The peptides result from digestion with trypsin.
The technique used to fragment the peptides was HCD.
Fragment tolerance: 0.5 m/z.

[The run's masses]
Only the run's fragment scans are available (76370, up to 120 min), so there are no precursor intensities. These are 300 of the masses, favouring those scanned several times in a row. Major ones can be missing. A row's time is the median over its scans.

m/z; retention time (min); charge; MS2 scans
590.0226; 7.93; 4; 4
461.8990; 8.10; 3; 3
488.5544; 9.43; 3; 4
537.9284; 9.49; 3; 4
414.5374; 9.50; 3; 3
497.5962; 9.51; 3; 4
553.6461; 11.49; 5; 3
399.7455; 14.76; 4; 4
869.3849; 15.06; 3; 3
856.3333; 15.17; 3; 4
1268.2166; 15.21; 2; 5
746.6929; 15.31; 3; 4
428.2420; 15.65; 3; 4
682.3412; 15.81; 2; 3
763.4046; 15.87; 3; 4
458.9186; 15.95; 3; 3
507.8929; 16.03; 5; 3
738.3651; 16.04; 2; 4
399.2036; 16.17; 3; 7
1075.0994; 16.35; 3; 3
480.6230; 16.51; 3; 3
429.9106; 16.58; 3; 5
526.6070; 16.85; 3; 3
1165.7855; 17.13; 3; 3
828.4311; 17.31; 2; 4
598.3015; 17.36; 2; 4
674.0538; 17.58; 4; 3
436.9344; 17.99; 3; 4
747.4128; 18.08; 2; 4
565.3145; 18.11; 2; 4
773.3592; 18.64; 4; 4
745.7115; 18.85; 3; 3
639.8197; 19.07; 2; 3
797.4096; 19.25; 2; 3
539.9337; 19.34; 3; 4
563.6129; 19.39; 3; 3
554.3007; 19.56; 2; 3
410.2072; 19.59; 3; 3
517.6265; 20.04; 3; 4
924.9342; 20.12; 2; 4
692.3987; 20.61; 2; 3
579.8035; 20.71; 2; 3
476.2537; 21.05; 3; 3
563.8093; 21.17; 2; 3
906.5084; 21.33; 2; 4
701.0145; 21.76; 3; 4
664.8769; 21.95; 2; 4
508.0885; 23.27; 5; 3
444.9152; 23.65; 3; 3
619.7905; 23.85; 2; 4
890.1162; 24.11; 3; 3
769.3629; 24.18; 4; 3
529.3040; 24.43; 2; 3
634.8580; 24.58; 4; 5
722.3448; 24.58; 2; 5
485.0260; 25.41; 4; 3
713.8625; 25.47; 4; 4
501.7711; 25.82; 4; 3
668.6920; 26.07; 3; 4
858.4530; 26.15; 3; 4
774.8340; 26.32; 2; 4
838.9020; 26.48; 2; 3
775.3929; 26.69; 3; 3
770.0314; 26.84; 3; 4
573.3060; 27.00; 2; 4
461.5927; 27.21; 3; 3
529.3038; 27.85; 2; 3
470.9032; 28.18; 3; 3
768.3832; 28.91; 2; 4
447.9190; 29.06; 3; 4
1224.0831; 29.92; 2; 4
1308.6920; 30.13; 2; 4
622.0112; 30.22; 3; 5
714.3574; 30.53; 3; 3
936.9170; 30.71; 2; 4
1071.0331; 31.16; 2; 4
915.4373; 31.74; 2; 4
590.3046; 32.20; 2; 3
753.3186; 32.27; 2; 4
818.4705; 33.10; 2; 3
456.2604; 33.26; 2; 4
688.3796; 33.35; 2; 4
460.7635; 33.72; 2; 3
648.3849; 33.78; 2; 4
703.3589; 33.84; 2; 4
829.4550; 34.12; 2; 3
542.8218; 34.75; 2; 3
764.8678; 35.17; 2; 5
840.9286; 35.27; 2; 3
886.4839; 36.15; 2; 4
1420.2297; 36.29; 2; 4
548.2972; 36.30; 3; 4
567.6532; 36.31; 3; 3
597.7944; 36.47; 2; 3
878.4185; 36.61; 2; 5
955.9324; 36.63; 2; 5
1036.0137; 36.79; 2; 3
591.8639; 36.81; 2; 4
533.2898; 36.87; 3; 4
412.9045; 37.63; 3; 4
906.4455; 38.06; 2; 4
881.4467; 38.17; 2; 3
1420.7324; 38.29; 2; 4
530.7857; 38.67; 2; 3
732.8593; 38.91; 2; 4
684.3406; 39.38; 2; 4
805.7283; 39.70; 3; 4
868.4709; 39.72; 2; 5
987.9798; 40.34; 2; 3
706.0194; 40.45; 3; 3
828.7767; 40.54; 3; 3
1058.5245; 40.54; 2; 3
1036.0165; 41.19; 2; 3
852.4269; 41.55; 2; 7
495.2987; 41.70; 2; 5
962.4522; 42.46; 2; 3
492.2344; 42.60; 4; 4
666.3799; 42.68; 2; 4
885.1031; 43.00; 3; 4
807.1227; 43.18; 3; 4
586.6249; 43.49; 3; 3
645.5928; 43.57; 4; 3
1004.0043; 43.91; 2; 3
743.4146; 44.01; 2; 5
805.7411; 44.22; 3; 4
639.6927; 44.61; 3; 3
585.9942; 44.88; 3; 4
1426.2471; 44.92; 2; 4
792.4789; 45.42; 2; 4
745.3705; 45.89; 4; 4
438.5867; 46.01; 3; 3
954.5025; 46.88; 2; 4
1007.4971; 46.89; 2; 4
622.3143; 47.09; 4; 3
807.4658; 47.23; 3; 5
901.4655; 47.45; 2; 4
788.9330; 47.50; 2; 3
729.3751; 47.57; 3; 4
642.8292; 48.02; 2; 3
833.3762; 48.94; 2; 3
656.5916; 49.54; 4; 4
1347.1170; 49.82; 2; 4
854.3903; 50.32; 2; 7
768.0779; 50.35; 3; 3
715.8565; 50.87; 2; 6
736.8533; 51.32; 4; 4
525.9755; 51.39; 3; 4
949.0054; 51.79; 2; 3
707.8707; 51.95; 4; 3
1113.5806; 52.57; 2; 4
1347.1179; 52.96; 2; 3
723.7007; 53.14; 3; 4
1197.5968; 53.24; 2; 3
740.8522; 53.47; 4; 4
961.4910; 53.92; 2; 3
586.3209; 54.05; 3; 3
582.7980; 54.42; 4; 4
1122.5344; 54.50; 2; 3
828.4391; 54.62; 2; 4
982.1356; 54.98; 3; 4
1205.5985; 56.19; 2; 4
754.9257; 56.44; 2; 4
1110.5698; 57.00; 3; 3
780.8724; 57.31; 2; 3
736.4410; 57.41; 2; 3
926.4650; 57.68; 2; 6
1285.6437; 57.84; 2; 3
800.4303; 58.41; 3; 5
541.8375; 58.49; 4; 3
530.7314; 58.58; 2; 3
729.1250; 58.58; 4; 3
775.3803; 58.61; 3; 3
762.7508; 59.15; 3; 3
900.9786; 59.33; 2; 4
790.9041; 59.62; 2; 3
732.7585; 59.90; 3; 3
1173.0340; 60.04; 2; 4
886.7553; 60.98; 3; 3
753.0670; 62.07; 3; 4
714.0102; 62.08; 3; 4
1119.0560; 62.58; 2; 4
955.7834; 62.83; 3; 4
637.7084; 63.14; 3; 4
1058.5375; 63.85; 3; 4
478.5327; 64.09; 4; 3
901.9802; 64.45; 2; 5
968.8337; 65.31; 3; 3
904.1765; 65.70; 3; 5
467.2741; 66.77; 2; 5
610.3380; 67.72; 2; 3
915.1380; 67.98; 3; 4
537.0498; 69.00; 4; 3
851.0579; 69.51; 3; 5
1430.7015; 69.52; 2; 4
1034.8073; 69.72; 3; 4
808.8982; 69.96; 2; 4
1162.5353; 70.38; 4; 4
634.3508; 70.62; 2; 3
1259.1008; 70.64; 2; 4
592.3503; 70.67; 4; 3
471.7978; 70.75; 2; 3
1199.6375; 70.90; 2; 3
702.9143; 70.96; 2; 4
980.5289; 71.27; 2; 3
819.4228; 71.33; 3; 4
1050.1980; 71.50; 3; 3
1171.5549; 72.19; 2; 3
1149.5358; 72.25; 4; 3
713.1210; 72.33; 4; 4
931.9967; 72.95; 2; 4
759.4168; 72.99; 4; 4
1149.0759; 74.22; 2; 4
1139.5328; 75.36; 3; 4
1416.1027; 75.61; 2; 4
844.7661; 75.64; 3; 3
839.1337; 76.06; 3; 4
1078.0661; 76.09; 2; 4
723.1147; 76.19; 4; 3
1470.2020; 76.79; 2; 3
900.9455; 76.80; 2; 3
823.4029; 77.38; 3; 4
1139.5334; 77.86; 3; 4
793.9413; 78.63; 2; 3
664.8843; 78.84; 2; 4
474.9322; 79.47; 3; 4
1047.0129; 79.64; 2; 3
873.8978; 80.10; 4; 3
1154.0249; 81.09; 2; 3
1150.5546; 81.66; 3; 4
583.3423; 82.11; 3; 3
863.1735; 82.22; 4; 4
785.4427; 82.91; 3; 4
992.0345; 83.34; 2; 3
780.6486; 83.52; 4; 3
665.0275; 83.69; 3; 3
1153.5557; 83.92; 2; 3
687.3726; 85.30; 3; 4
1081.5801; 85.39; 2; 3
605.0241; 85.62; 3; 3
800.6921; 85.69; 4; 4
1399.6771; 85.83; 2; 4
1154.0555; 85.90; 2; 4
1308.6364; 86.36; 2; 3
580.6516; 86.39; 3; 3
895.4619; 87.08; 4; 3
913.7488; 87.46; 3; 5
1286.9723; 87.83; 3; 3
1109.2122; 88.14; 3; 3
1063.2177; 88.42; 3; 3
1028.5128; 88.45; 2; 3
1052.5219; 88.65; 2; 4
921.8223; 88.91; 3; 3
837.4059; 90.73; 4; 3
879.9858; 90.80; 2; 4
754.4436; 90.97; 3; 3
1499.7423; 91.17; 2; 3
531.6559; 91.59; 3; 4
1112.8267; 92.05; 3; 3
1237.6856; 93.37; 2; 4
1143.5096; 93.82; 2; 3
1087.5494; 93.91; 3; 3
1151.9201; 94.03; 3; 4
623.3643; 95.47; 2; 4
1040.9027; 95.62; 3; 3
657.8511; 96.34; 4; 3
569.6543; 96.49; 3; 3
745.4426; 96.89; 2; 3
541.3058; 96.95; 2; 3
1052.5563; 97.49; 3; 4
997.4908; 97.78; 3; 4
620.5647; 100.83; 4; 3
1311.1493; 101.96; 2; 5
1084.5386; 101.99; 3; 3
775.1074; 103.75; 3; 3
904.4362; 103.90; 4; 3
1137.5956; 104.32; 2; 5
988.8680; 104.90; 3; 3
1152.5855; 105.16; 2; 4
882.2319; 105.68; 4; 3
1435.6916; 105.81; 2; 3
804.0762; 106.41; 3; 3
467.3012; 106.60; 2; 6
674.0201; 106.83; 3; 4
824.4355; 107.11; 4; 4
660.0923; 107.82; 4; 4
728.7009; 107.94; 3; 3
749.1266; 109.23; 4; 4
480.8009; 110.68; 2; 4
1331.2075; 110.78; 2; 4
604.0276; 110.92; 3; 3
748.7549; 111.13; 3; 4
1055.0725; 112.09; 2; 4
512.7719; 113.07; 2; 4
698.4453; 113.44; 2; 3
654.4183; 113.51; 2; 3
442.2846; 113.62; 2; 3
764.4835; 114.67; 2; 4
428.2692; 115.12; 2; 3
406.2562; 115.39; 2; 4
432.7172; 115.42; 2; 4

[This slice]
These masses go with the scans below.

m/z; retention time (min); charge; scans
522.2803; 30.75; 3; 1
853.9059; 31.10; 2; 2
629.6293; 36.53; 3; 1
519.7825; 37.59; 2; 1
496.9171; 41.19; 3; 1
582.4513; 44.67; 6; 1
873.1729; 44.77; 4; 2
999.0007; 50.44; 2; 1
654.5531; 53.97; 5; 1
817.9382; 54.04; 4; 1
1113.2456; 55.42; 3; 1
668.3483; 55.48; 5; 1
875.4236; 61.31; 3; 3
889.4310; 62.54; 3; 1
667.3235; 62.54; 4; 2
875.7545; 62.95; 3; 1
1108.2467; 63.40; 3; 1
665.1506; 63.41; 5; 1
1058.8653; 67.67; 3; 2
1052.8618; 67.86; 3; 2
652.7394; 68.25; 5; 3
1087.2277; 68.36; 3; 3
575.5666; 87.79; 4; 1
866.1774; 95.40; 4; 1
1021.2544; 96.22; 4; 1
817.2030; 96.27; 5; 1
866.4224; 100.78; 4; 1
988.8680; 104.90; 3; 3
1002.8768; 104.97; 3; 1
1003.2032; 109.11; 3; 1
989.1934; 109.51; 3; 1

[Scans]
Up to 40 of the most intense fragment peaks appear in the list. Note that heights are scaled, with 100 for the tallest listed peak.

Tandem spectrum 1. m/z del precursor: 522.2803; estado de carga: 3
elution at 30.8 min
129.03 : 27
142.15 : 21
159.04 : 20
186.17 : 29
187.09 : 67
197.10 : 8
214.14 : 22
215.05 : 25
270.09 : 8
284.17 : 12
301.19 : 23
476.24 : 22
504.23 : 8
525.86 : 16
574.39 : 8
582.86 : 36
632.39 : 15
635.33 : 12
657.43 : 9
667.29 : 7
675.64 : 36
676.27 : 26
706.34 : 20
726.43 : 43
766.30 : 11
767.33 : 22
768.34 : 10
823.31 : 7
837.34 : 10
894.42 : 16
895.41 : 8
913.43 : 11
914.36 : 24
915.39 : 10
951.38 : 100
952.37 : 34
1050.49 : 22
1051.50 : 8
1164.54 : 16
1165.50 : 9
Ion assignments:
129.03: y1-H2O
186.17: y2-H2O
187.09: a2
197.10: b2-H2O
215.05: b2
284.17: b3-H2O
476.24: y9++
525.86: y10++
582.86: y11++
632.39: y12++
635.33: y5
675.64: y13++
706.34: y6
726.43: y14++
837.34: y7
894.42: y8
895.41: y8 13C
913.43: b10-NH3
951.38: y9
952.37: y9 13C
1050.49: y10
1051.50: y10 13C
1164.54: y11
1165.50: y11 13C
ID: ITSVNVGGMAFRQGK - very high

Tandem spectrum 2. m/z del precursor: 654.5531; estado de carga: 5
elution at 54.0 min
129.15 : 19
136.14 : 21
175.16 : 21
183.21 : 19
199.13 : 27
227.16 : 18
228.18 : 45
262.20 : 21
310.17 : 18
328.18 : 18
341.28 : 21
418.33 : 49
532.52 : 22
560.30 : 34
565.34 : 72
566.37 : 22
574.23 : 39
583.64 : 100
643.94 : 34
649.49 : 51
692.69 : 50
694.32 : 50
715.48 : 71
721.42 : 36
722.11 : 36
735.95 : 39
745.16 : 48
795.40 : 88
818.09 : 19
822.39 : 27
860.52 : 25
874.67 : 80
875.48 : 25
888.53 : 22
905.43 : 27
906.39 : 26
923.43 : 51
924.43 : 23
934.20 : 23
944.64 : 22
Ion assignments:
175.16: y1
262.20: y2
418.33: y4
565.34: y5
566.37: y5 13C
583.64: b16+++ or b10++
649.49: b18+++
692.69: b19+++
694.32: y6
721.42: b20+++
745.16: b21+++
795.40: y7
818.09: y15++ or b15++
874.67: b16++
905.43: y8-H2O
923.43: y8
ID: IREQIARGELKPGDALPTESALQTEFGVSR - very high

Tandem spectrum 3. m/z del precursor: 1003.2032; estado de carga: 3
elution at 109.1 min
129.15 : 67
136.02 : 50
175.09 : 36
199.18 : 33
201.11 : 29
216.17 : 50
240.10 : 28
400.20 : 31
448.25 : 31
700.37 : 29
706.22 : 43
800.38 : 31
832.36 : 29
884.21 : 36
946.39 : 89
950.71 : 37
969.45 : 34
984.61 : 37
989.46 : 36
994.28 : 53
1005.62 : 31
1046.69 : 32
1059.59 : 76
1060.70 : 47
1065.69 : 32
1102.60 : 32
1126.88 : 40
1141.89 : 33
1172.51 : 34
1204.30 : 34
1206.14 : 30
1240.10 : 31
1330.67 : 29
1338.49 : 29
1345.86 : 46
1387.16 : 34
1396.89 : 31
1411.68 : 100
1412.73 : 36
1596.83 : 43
Ion assignments:
175.09: y1
201.11: b4++
216.17: b2
400.20: b4
946.39: y8
969.45: b9
984.61: y18++
1059.59: y9
1060.70: y9 13C
1172.51: y10
1240.10: y23++
1396.89: y26++
1411.68: y13
1412.73: y13 13C
1596.83: b15
ID: SQAIEGLVK[Carbamyl]ANDIDVPAALIDSEIDVLR - very low

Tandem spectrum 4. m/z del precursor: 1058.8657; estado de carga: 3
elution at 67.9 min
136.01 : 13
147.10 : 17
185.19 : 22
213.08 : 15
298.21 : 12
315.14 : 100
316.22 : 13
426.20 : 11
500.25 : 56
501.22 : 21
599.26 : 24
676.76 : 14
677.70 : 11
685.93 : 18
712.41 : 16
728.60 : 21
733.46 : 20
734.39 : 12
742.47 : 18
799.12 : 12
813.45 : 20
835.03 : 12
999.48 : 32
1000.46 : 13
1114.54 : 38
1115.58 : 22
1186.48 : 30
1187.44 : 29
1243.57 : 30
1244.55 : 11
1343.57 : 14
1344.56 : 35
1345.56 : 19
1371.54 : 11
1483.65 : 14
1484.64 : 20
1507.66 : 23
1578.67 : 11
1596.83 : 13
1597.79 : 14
Ion assignments:
136.01: immonium Y
147.10: y1
185.19: a2
213.08: b2
298.21: y3-NH3
315.14: y3
426.20: y4-NH3
500.25: y5
501.22: y5 13C
599.26: y6
685.93: b13++
712.41: y7
742.47: b14++
799.12: b15++
813.45: y8
999.48: y10
1000.46: y10 13C
1114.54: y11
1115.58: y11 13C
1186.48: b11
1243.57: y12
1244.55: y12 13C
1344.56: y13
1345.56: y13 13C
1483.65: b14
1507.66: y14
1578.67: y15
1596.83: b15
1597.79: b15 13C
ID: VLENAEGDRTTPSIIAYTQ[Deamidated]DGETLVGQPAK - high; alternatively VLEN[Deamidated]AEGDRTTPSIIAYTQDGETLVGQPAK - very low
The peaks do not settle the modification site.

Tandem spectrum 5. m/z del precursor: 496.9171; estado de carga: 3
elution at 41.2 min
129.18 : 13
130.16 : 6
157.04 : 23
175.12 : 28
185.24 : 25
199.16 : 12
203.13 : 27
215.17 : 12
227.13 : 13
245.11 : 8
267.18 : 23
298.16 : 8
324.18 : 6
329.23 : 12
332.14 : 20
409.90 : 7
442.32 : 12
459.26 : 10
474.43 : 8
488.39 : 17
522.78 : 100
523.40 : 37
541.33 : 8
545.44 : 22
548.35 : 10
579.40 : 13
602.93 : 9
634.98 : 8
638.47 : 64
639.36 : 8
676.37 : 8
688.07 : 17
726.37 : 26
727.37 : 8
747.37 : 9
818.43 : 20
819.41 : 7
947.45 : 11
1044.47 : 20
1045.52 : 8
Ion assignments:
157.04: y1-H2O
175.12: y1
203.13: b2
332.14: b3
409.90: y7++
474.43: y8++
522.78: y9++
548.35: y4
579.40: y10++
634.98: y11-H2O++
676.37: y5
747.37: y6
818.43: y7
819.41: y7 13C
947.45: y8
1044.47: y9
1045.52: y9 13C
ID: SDEIPEAAKEIMR - very high

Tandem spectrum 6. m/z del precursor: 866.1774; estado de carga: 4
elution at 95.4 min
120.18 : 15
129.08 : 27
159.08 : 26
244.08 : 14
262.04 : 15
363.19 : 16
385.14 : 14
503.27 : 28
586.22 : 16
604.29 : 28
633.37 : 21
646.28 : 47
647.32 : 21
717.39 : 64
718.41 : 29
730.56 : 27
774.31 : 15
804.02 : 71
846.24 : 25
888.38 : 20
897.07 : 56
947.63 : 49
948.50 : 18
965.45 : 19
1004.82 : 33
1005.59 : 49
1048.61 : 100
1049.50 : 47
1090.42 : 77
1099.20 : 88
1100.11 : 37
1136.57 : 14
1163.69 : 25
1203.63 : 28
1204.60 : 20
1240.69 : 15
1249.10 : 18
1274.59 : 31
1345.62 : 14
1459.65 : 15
Ion assignments:
120.18: immonium F
129.08: y1-H2O
159.08: immonium W
363.19: y3
503.27: b4
586.22: b5-H2O
604.29: b5
633.37: b11++
646.28: y5
647.32: y5 13C
717.39: b6
718.41: b6 13C
730.56: y13++
774.31: y6
804.02: y14++
888.38: y7
897.07: y15++
947.63: y16++
965.45: b8
1004.82: y17++
1048.61: y18++
1090.42: y9
1099.20: y19++
1136.57: b10
1163.69: y20++
1203.63: y10
1204.60: y10 13C
1249.10: y22++
1274.59: y11
1345.62: y12
1459.65: y13
ID: KNFITLFTGNETSDTWFNAAIAMNKPWSEK - very high

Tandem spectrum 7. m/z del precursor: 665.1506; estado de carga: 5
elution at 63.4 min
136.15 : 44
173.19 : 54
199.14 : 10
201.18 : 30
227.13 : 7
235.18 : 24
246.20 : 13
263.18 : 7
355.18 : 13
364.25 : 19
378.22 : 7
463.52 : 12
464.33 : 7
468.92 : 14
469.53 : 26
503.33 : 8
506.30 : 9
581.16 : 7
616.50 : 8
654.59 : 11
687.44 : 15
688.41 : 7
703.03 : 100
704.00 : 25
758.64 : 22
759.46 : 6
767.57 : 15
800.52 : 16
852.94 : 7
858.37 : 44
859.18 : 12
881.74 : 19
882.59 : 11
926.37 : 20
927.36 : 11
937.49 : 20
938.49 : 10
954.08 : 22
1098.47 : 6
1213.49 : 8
Ion assignments:
136.15: immonium Y
173.19: a2
201.18: b2
246.20: y2
364.25: b3
469.53: y8++
503.33: y4
616.50: y5
654.59: y11++
687.44: y6
688.41: y6 13C
703.03: y12++
767.57: y13++
800.52: y7
858.37: y22+++
881.74: y15++
937.49: y8
938.49: y8 13C
954.08: y25+++
ID: SLYVDTAPMRGQIQDIEPEQIHLAIKEAR - very high

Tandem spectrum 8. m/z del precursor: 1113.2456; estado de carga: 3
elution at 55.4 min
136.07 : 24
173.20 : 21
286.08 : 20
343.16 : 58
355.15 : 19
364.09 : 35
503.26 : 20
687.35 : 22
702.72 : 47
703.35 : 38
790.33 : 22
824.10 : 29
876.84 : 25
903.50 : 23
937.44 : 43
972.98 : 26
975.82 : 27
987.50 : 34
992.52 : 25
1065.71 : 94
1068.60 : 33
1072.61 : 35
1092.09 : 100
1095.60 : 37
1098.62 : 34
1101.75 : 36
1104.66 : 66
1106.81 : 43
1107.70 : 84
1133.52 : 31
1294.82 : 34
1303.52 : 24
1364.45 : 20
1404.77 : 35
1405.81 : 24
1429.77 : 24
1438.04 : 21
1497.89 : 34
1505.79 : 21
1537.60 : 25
Relative to scan 7, this peptide measures about 16.00 Da heavier. Recurring here: scan 7's b3, y4, y6 and y8.
Ion assignments:
136.07: immonium Y
173.20: a2
364.09: b3
503.26: y4
687.35: y6
824.10: y14++
937.44: y8
992.52: y26+++
1065.71: y18++
1133.52: b10-NH3
1294.82: y22++
1404.77: y12
1405.81: y12 13C
1438.04: y25++
1537.60: b27-H2O++
ID: SLYVDTAPM[Oxidation]RGQIQDIEPEQIHLAIKEAR - high

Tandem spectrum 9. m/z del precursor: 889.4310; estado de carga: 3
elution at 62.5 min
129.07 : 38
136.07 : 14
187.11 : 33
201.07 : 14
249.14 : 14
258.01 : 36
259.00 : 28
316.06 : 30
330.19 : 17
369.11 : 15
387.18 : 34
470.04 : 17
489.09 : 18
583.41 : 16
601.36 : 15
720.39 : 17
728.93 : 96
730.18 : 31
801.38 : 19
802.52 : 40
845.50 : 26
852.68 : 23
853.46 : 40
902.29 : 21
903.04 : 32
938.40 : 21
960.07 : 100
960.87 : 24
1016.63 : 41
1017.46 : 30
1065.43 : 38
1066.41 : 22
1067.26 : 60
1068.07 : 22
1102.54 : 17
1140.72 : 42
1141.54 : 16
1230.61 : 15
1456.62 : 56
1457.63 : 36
Ion assignments:
129.07: b2 or y1-H2O
136.07: immonium Y
258.01: b3
369.11: b4-H2O
387.18: b4
470.04: y8++ or y4-NH3
583.41: y5-H2O
601.36: y5
728.93: y12++
801.38: y7
802.52: y13++
852.68: y14++
902.29: y15++
938.40: y8
960.07: y16++
1016.63: y17++
1067.26: y18++
1140.72: y19++
1230.61: y10
1456.62: y12
1457.63: y12 13C
ID: AGEEFTIDVTFPEEYHAENLK[Acetyl]GK - moderate; alternatively AGEEFTIDVTFPEEYHAENLKGK[Acetyl] - very low
The peaks do not settle the modification site.

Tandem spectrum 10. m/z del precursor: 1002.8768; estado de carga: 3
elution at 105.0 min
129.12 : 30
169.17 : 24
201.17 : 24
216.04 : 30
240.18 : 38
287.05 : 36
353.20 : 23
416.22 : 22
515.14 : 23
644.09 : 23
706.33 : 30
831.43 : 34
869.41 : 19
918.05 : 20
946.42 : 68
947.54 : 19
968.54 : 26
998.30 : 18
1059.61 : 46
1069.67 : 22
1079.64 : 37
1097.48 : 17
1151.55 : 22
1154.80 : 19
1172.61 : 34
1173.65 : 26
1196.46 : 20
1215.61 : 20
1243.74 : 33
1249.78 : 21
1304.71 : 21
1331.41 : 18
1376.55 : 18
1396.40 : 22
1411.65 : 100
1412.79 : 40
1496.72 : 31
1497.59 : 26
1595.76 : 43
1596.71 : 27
Ion assignments: no assignments
ID: none found

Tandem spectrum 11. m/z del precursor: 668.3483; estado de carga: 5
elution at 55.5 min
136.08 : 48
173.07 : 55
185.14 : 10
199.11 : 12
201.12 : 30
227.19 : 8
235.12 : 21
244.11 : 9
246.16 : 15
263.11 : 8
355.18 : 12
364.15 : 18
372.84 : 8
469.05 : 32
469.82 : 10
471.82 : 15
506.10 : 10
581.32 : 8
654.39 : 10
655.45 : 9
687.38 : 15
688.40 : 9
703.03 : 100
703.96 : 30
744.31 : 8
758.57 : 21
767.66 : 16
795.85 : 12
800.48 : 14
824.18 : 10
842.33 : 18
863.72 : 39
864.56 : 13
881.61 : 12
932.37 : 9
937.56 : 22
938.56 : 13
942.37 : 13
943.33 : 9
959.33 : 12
Same neutral mass as scan 8, at another charge and at about the same time. Shared peaks include that scan's b3, y6, y8 and y14++.
Ion assignments:
136.08: immonium Y
173.07: a2
201.12: b2
246.16: y2
364.15: b3
654.39: y11++
687.38: y6
703.03: y12++
767.66: y13++
800.48: y7
824.18: y14++
863.72: y22+++
881.61: y15++
937.56: y8
938.56: y8 13C
ID: SLYVDTAPM[Oxidation]RGQIQDIEPEQIHLAIKEAR - high

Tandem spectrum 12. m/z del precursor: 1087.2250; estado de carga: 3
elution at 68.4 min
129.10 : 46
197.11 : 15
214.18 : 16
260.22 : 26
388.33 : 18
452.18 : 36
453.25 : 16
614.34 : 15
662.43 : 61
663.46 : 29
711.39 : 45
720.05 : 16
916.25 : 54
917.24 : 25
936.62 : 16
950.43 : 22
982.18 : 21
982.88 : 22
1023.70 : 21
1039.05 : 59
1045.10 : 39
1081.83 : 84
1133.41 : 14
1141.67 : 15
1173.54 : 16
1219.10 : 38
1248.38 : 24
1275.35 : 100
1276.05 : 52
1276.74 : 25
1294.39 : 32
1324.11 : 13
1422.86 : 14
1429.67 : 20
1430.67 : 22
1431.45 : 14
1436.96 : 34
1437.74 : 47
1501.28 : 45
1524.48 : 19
Ion assignments:
129.10: y1-H2O
197.11: b2-NH3
214.18: b2
260.22: y2
388.33: y3
614.34: y5
662.43: y11++
711.39: y6
720.05: y12++
916.25: y15++
936.62: y8-NH3
1275.35: b22++
1429.67: b13
1430.67: b13 13C
1436.96: b25++
ID: GRPITMFIPSDVDNYDDIRTELPPEKLK - high

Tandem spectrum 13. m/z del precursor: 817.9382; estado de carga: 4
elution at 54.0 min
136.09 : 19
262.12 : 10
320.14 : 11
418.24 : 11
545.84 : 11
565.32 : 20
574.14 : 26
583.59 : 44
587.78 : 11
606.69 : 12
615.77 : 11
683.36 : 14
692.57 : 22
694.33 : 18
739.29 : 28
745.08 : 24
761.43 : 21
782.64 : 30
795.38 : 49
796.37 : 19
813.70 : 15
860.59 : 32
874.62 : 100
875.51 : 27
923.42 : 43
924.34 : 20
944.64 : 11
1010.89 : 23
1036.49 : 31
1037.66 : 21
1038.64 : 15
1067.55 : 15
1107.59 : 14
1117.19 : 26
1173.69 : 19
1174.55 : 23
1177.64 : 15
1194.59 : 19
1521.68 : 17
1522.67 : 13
Same neutral mass as scan 2, at another charge and at about the same time. The peaks in common include scan 2's b19+++, b21+++, y2, y4, y5, y6, y7 and y8.
Ion assignments:
136.09: b2++
262.12: y2
418.24: y4
565.32: y5
583.59: b16+++
615.77: b17+++
683.36: a6
692.57: b19+++
694.33: y6
745.08: b21+++
761.43: y14++
782.64: b14++ or y22+++
795.38: y7
796.37: y7 13C
813.70: p-H2O++++
874.62: b16++
923.42: y8
924.34: y8 13C
1036.49: y9
1037.66: y9 13C
1107.59: y10
1117.19: b21++
1173.69: b22++
1177.64: y11-NH3
1194.59: y11
1521.68: y14
1522.67: y14 13C
ID: IREQIARGELKPGDALPTESALQTEFGVSR - very high

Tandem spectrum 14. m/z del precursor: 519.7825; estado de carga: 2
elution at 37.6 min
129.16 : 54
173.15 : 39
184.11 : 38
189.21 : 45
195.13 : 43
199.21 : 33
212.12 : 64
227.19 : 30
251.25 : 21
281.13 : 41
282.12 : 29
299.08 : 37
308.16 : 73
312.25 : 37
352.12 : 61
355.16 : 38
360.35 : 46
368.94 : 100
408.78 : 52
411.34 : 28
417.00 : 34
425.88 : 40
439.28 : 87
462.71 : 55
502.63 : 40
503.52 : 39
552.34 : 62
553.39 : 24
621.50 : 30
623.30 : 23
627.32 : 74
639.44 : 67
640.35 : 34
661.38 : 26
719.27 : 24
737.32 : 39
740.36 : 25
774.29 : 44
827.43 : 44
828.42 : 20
Ion assignments:
184.11: a2
189.21: y2
212.12: b2
281.13: b3-H2O
299.08: b3
439.28: y4
462.71: y9++
627.32: y6
719.27: b7-H2O
737.32: b7
740.36: y7
827.43: y8
828.42: y8 13C
ID: NPSISTHLLG - very high

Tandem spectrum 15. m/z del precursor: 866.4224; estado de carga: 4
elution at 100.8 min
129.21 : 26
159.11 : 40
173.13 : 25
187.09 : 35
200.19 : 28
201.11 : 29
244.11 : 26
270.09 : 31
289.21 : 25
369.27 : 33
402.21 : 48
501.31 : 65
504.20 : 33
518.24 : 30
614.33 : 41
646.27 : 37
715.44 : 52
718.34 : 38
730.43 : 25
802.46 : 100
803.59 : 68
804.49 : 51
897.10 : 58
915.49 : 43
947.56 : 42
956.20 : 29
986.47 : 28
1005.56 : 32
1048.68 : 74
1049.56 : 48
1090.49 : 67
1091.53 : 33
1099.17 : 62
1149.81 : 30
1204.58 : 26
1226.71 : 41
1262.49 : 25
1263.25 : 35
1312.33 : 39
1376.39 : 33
Against scan 6, the neutral mass is about 0.98 Da heavier. Recurring here: scan 6's y5, y9, y13++, y15++, y16++, y18++ and y19++.
Ion assignments:
129.21: y1-H2O
159.11: immonium W
244.11: b2
504.20: b4
646.27: y5
718.34: b6
730.43: y13++
897.10: y15++
947.56: y16++
1048.68: y18++
1090.49: y9
1091.53: y9 13C
1099.17: y19++
ID: KN[Deamidated]FITLFTGNETSDTWFNAAIAMNKPWSEK - high

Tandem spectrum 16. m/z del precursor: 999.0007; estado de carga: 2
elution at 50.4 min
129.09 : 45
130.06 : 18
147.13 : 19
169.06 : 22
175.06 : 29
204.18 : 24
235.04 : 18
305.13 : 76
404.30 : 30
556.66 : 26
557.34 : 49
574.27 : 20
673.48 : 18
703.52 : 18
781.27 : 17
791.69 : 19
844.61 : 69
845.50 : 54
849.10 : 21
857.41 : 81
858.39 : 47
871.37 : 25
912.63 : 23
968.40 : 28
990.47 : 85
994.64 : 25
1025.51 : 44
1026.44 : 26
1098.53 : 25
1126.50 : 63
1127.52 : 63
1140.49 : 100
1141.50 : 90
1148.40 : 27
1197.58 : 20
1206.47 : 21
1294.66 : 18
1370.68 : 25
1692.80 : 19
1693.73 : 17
Ion assignments:
129.09: b2
147.13: y1
204.18: y2
305.13: y3
404.30: y4
557.34: y6-NH3
574.27: y6
703.52: y7
857.41: y9
858.39: y9 13C
990.47: p-H2O++
1025.51: b9
1026.44: b9 13C
1140.49: b10
1141.50: b10 13C
1197.58: b11
1294.66: b12
1692.80: b16
1693.73: b16 13C
ID: AGVTFRYTEN[Deamidated]GPEGLVTGK - high

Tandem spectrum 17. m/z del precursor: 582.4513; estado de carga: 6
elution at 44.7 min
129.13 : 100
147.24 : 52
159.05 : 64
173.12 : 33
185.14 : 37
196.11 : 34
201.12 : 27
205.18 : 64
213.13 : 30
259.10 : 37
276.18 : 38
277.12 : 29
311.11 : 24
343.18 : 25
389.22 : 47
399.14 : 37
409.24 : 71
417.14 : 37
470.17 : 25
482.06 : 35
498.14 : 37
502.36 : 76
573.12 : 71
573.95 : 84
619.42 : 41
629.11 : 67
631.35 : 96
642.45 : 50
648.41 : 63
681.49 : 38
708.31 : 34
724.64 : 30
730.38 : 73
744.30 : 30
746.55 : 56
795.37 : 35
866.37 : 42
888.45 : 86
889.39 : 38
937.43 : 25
Ion assignments:
129.13: a1 or y1-H2O
147.24: y1
159.05: immonium W
205.18: b3++
311.11: b5++
409.24: b3
648.41: y6
681.49: b18+++ or y12++
746.55: b13++
795.37: y7
866.37: y8
ID: RHDPDEADRALQSHLNSVSATWHAFGQTTNK - high

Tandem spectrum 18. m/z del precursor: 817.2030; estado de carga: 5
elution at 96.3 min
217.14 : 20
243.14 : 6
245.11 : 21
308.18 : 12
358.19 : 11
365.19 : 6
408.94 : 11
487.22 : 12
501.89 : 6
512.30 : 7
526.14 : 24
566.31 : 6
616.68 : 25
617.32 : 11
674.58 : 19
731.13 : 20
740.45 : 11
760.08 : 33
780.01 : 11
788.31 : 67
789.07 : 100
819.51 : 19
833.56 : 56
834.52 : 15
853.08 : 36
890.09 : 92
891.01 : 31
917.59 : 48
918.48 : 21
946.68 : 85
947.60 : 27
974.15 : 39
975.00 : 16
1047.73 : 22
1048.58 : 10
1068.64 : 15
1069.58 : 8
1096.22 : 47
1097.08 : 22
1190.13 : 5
Ion assignments:
308.18: b3
365.19: b4
408.94: y6++
501.89: y8++
512.30: b5
566.31: y9++
616.68: y10++
674.58: y11++
760.08: b14++
788.31: y13++
819.51: a8
833.56: b15++
853.08: y14++
890.09: b16++
917.59: y15++
946.68: b17++
974.15: y16++
1047.73: y17++
1068.64: b19++
1096.22: y18++
ID: AVHGFFTSNNATRDFLLPFLEEPMDTEADLQFRPR - very high

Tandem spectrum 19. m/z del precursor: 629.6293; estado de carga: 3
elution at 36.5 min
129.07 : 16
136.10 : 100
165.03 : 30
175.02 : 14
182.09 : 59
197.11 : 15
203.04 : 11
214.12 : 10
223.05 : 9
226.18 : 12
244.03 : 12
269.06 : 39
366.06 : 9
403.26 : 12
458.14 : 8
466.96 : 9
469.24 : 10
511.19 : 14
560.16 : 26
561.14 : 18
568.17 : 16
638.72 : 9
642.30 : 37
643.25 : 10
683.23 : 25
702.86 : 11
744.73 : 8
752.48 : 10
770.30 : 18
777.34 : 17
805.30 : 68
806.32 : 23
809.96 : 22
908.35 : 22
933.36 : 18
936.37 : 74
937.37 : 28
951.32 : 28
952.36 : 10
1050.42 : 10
Ion assignments:
136.10: immonium Y
165.03: y1-NH3
182.09: y1
214.12: b2
269.06: y2
366.06: y3-H2O
403.26: b7++
511.19: b5
638.72: b11++
642.30: b6
643.25: b6 13C
702.86: b12++
752.48: b13++
777.34: a7
805.30: b7
806.32: b7 13C
809.96: b14++
933.36: y8-H2O
936.37: b8
937.37: b8 13C
951.32: y8
952.36: y8 13C
ID: GRPVTMYMPKDQVDSY - very high

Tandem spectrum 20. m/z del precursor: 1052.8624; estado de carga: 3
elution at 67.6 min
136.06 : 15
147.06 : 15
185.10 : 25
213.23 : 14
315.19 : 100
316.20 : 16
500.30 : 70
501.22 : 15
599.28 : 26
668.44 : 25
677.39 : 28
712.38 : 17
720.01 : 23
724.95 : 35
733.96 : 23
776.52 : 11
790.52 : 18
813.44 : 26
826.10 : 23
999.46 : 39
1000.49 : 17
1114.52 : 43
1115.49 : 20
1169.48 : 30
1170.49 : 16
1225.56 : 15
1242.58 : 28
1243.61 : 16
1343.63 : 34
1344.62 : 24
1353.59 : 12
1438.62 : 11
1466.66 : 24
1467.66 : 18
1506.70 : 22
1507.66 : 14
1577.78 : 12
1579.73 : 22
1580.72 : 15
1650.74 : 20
Compared with scan 4, the neutral mass is about 18.01 Da lighter. Shared peaks include that scan's y1, y3, y5, y6, y7, y8, y10 and y11. Shifted by that mass, divided by the ion's charge: that scan's b13++ to 677.39, b14++ to 733.96, b15++ to 790.52.
Ion assignments:
136.06: immonium Y
147.06: y1
185.10: a2
315.19: y3
500.30: y5
501.22: y5 13C
599.28: y6
677.39: b13++
712.38: y7
724.95: b14-H2O++
733.96: b14++
790.52: b15++
813.44: y8
826.10: b16++
999.46: y10
1000.49: y10 13C
1114.52: y11
1115.49: y11 13C
1169.48: b11
1170.49: b11 13C
1225.56: y12-NH3
1242.58: y12
1243.61: y12 13C
1343.63: y13
1344.62: y13 13C
1353.59: b13
1438.62: a14
1466.66: b14
1467.66: b14 13C
1506.70: y14
1507.66: y14 13C
1577.78: y15
1579.73: b15
1580.72: b15 13C
1650.74: b16
ID: VLEN[Ammonia-loss]AEGDRTTPSIIAYTQDGETLVGQPAK - moderate

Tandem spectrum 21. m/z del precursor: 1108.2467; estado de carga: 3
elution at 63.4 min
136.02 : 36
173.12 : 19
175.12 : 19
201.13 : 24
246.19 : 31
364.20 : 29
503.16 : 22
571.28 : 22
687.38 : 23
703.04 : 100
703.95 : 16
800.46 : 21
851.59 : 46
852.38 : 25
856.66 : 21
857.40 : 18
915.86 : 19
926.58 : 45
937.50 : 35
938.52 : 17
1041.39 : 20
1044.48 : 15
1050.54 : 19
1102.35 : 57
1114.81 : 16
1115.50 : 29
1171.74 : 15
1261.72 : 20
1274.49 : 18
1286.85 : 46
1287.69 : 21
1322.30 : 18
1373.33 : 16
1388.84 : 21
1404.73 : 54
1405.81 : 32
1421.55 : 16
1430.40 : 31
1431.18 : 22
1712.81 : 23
Ion assignments:
136.02: immonium Y
173.12: a2
175.12: y1
201.13: b2
246.19: y2
364.20: b3
503.16: y4
687.38: y6
703.04: y12++
800.46: y7
915.86: y24+++
937.50: y8
938.52: y8 13C
1041.39: y27+++
1050.54: y9
1261.72: b22++
1286.85: y22++
1322.30: y23++
1404.73: y12
1405.81: y12 13C
1430.40: y25++
ID: SLYVDTAPMRGQIQDIEPEQIHLAIKEAR selected as M+1 - high

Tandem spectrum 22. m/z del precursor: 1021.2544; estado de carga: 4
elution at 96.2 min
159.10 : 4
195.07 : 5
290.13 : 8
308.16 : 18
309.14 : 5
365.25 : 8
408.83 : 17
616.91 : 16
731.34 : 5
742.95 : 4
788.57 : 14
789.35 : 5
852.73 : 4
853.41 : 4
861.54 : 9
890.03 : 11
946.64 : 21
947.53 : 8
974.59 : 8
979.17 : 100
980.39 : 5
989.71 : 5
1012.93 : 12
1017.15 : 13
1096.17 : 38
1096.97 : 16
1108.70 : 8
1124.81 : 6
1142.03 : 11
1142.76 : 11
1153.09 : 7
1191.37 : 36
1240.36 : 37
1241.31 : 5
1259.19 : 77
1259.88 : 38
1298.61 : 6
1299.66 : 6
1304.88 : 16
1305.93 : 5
Same neutral mass as scan 18, in a different charge state and at about the same time. The peaks in common include that scan's b3, b4, b16++, b17++, y6++, y10++, y13++ and y18++.
Ion assignments:
290.13: b3-H2O
308.16: b3
365.25: b4
408.83: y6++
616.91: y10++
788.57: y13++
890.03: b16++
946.64: b17++
1017.15: p-H2O++++
1096.17: y18++
1108.70: y28+++
1142.03: y29+++
1191.37: y30+++
1240.36: y31+++
1259.19: y32+++
1304.88: y33+++
ID: AVHGFFTSNNATRDFLLPFLEEPMDTEADLQFRPR - high

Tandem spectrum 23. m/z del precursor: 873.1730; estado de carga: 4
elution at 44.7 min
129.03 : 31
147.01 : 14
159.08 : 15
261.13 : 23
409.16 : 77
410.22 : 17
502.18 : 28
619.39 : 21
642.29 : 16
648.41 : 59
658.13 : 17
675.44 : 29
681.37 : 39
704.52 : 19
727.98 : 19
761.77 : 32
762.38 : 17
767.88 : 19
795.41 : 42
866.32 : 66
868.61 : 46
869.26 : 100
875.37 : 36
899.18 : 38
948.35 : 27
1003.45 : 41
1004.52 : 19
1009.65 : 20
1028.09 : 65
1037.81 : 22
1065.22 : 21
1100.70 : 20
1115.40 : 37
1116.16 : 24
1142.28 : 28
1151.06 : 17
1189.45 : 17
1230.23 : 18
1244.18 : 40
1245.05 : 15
Same neutral mass as scan 17, in a different charge state and at about the same time. Recurring here: that scan's b3, y1, y7 and y8.
Ion assignments:
129.03: y1-H2O or a1
147.01: y1
159.08: immonium W
261.13: y2
409.16: b3
410.22: b3 13C
502.18: y9++
619.39: b16+++
648.41: y6 or b17+++
681.37: y12++ or b18+++
767.88: b21+++
795.41: y7
866.32: y8
868.61: p-H2O++++
875.37: y16++ or b23+++
899.18: b24+++
948.35: b25+++
1003.45: y9
1004.52: y9 13C
1028.09: y28+++
1065.22: b19++
1100.70: b20++
1115.40: b30+++
1142.28: b21-H2O++
1151.06: b21++
1189.45: y10
1244.18: b22++
ID: RHDPDEADRALQSHLNSVSATWHAFGQTTNK - high

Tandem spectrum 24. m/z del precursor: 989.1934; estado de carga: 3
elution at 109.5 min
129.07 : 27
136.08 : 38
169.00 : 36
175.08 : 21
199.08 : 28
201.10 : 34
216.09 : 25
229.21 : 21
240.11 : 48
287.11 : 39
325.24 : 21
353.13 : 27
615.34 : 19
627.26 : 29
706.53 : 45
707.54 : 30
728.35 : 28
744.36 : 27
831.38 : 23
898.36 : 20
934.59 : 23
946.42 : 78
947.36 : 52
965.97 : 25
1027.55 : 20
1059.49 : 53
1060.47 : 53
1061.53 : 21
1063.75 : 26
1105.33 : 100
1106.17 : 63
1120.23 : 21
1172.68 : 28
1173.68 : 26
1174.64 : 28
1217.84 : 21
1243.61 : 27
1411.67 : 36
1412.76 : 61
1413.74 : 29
Ion assignments:
175.08: y1
199.08: b2-NH3
216.09: b2
287.11: b3
615.34: y5
706.53: y13++
728.35: b14++
744.36: y6
831.38: y7
946.42: y8
947.36: y8 13C
1059.49: y9
1172.68: y10
1173.68: y10 13C
1243.61: y11
1411.67: y13
ID: SQAIEGLVKAN[Deamidated]DIDVPAALIDSEIDVLR - moderate

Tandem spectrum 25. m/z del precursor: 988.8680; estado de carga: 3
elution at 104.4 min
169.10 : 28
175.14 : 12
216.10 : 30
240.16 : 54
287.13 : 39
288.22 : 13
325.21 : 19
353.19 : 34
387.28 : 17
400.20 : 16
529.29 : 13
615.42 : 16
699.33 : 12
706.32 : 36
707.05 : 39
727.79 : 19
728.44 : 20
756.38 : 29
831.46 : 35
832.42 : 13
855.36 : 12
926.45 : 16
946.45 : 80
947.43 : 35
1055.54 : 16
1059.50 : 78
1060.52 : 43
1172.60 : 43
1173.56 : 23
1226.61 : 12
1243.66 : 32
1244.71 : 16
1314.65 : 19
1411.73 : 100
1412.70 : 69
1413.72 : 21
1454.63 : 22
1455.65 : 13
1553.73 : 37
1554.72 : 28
Ion assignments:
175.14: y1
216.10: b2
287.13: b3
387.28: y3
400.20: b4
529.29: b5
615.42: y5
699.33: b7
706.32: y13++
727.79: b14++
756.38: y14++ or y21+++
831.46: y7
832.42: y7 13C
926.45: b9
946.45: y8
947.43: y8 13C
1059.50: y9
1060.52: y9 13C
1172.60: y10
1173.56: y10 13C
1226.61: b12
1243.66: y11
1244.71: y11 13C
1314.65: y12
1411.73: y13
1412.70: y13 13C
1454.63: b14
1455.65: b14 13C
1553.73: b15
1554.72: b15 13C
ID: SQAIEGLVKANDIDVPAALIDSEIDVLR - very high

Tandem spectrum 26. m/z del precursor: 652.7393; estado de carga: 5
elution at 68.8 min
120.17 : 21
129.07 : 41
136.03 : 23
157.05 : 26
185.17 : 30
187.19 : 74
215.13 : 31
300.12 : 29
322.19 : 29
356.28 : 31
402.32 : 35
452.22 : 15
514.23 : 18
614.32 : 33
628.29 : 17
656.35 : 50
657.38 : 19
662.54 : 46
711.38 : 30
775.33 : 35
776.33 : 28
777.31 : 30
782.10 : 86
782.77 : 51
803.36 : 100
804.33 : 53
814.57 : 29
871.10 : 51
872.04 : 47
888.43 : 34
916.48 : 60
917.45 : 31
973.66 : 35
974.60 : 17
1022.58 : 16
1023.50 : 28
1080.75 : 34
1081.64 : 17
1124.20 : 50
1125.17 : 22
Same neutral mass as scan 12, in a different charge state and at about the same time. Recurring here: that scan's y5, y6 and y11++.
Ion assignments:
120.17: immonium F
129.07: y1-H2O
136.03: immonium Y
356.28: y6++
402.32: b7++
614.32: y5
628.29: a6
656.35: b6
657.38: b6 13C
662.54: y11++
711.38: y6
782.10: y20+++
803.36: b7
804.33: b7 13C
916.48: b8
917.45: b8 13C
973.66: y16++
1023.50: y17++
1080.75: y18++
1124.20: y19++
ID: GRPITMFIPSDVDNYDDIRTELPPEKLK - high

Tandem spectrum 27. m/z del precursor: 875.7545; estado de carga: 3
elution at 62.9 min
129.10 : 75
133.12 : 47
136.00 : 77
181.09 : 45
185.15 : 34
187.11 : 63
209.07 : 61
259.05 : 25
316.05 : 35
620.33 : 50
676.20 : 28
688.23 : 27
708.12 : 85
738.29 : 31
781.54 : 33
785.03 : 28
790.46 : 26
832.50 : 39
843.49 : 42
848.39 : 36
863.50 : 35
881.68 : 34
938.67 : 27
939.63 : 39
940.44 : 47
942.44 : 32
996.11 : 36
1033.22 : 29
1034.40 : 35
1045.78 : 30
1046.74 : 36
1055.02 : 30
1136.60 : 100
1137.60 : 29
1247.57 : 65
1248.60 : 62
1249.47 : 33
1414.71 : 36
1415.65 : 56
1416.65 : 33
Ion assignments:
129.10: b2
136.00: immonium Y
688.23: y6
708.12: y12++
781.54: y13++
863.50: b8
881.68: y15++
938.67: y16++
1033.22: b18++
1045.78: y18++ or b10-H2O
1414.71: y12
ID: AGEEFTIDVTFPEEYHAENLKGK selected as M+1 - very low; alternatively AGEEFTIDVTFPEEYHAEN[Deamidated]LKGK - very low
A deamidated peptide is hard to tell from a heavier isotope of the unmodified one.

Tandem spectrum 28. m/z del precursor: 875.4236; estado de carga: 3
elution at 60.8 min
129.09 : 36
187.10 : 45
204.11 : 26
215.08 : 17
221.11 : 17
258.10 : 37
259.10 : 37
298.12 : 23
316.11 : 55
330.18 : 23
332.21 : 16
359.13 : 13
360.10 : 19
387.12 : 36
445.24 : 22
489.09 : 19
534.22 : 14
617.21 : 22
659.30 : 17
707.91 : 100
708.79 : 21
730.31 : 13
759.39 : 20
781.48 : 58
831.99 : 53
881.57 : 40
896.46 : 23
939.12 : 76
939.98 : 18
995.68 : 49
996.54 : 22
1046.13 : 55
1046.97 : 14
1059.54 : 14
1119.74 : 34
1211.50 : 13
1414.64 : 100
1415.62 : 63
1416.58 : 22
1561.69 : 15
Ion assignments:
129.09: b2
187.10: y2-NH3
204.11: y2
258.10: b3
332.21: y3
359.13: a4
387.12: b4
445.24: y4
534.22: b5
617.21: b6-H2O
659.30: y11++
707.91: y12++
730.31: b7-H2O
759.39: y7
781.48: y13++
831.99: y14++
881.57: y15++
896.46: y8
939.12: y16++
995.68: y17++
1046.13: y18++
1059.54: y9
1119.74: y19++
1211.50: b21++
1414.64: y12
1415.62: y12 13C
1561.69: y13
ID: AGEEFTIDVTFPEEYHAENLKGK - very high

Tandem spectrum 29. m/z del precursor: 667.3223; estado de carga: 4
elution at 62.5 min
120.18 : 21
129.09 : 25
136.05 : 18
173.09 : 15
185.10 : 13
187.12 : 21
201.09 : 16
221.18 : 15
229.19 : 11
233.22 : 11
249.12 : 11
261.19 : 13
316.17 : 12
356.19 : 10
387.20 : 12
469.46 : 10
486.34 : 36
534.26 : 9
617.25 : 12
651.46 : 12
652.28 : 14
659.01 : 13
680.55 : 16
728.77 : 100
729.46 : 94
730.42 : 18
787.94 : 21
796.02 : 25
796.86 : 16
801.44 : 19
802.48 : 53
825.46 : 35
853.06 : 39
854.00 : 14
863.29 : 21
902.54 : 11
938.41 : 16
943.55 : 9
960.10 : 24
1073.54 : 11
Compared with scan 28, the neutral mass is about 42.01 Da heavier. The peaks in common include that scan's b2, b4 and b5. Moved by the same mass, divided by the ion's charge: scan 28's y7 to 801.44, y8 to 938.41, y11++ to 680.55, y12++ to 728.77, y13++ to 802.48.
Ion assignments:
120.18: immonium F
129.09: b2
136.05: immonium Y
187.12: y2-NH3
356.19: y3-H2O
387.20: b4
486.34: y12+++
534.26: b5
617.25: b6-H2O
680.55: y11++
728.77: y12++
730.42: y6
801.44: y7
802.48: y13++
853.06: y14++
863.29: b8
902.54: y15++
938.41: y8
960.10: y16++ or b17-H2O++
ID: AGEEFTIDVTFPEEYHAENLK[Acetyl]GK - moderate

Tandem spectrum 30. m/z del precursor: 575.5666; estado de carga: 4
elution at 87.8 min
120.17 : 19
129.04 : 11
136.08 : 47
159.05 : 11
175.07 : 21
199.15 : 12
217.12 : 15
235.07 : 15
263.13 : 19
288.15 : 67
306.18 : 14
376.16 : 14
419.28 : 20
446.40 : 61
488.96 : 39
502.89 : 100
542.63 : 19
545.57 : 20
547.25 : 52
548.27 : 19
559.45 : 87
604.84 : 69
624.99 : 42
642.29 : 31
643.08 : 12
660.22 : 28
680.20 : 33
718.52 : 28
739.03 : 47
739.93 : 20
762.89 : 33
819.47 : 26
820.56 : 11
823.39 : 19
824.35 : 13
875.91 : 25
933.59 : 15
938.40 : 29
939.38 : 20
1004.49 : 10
Ion assignments:
136.08: immonium Y
175.07: y1
288.15: y2-H2O
306.18: y2
419.28: y3
446.40: b9++
502.89: b10++
547.25: y4
548.27: y4 13C
559.45: b11++
624.99: b12++
642.29: y5-H2O
660.22: y5
739.03: b14++
823.39: y6
824.35: y6 13C
938.40: y7
939.38: y7 13C
1004.49: b10
ID: IAREHGGIGLIMIDYLQLMR - very high

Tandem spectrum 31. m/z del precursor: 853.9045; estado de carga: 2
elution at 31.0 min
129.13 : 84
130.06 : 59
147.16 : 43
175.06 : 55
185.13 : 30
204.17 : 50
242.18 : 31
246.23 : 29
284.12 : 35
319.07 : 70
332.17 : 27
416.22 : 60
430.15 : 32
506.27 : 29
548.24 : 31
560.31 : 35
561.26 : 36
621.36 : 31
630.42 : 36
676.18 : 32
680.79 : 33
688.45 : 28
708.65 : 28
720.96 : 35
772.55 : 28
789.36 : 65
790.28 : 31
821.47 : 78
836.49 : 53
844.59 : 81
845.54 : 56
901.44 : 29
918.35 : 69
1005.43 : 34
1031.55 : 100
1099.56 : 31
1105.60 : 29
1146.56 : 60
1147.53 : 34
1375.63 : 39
Ion assignments:
129.13: y1-H2O
147.16: y1
242.18: b2
561.26: y10++
676.18: y6
688.45: a6
772.55: y7-NH3
789.36: y7
790.28: y7 13C
844.59: p-H2O++
901.44: b8-NH3
918.35: b8
1031.55: b9
ID: QLEESQ[Deamidated]DSLSEELAK - very low; alternatively Q[Deamidated]LEESQDSLSEELAK - very low
The peaks do not settle the modification site.

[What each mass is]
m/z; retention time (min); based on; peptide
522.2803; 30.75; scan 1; ITSVNVGGMAFRQGK
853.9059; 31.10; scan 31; QLEESQ[Deamidated]DSLSEELAK (only a guess)
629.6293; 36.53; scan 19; GRPVTMYMPKDQVDSY
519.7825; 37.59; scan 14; NPSISTHLLG
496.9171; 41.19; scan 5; SDEIPEAAKEIMR
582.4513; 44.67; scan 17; RHDPDEADRALQSHLNSVSATWHAFGQTTNK
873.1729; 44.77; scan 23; RHDPDEADRALQSHLNSVSATWHAFGQTTNK
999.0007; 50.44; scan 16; AGVTFRYTEN[Deamidated]GPEGLVTGK
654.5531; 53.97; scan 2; IREQIARGELKPGDALPTESALQTEFGVSR
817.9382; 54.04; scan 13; IREQIARGELKPGDALPTESALQTEFGVSR
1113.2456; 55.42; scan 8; SLYVDTAPM[Oxidation]RGQIQDIEPEQIHLAIKEAR
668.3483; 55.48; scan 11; SLYVDTAPM[Oxidation]RGQIQDIEPEQIHLAIKEAR
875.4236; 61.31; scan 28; AGEEFTIDVTFPEEYHAENLKGK
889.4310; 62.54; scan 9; AGEEFTIDVTFPEEYHAENLK[Acetyl]GK (site uncertain)
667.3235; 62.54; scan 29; AGEEFTIDVTFPEEYHAENLK[Acetyl]GK (uncertain)
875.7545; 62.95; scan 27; AGEEFTIDVTFPEEYHAENLKGK selected as M+1 (only a guess)
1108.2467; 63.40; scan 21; SLYVDTAPMRGQIQDIEPEQIHLAIKEAR selected as M+1
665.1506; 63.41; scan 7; SLYVDTAPMRGQIQDIEPEQIHLAIKEAR
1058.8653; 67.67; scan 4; VLENAEGDRTTPSIIAYTQ[Deamidated]DGETLVGQPAK (site uncertain)
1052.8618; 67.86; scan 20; VLEN[Ammonia-loss]AEGDRTTPSIIAYTQDGETLVGQPAK (uncertain)
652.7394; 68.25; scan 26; GRPITMFIPSDVDNYDDIRTELPPEKLK
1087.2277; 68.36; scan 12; GRPITMFIPSDVDNYDDIRTELPPEKLK
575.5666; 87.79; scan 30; IAREHGGIGLIMIDYLQLMR
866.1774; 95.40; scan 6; KNFITLFTGNETSDTWFNAAIAMNKPWSEK
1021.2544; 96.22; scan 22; AVHGFFTSNNATRDFLLPFLEEPMDTEADLQFRPR
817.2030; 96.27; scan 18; AVHGFFTSNNATRDFLLPFLEEPMDTEADLQFRPR
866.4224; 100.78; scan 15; KN[Deamidated]FITLFTGNETSDTWFNAAIAMNKPWSEK
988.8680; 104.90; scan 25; SQAIEGLVKANDIDVPAALIDSEIDVLR
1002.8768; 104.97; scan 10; unassigned
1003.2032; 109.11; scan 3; SQAIEGLVK[Carbamyl]ANDIDVPAALIDSEIDVLR (only a guess)
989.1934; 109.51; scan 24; SQAIEGLVKAN[Deamidated]DIDVPAALIDSEIDVLR (uncertain)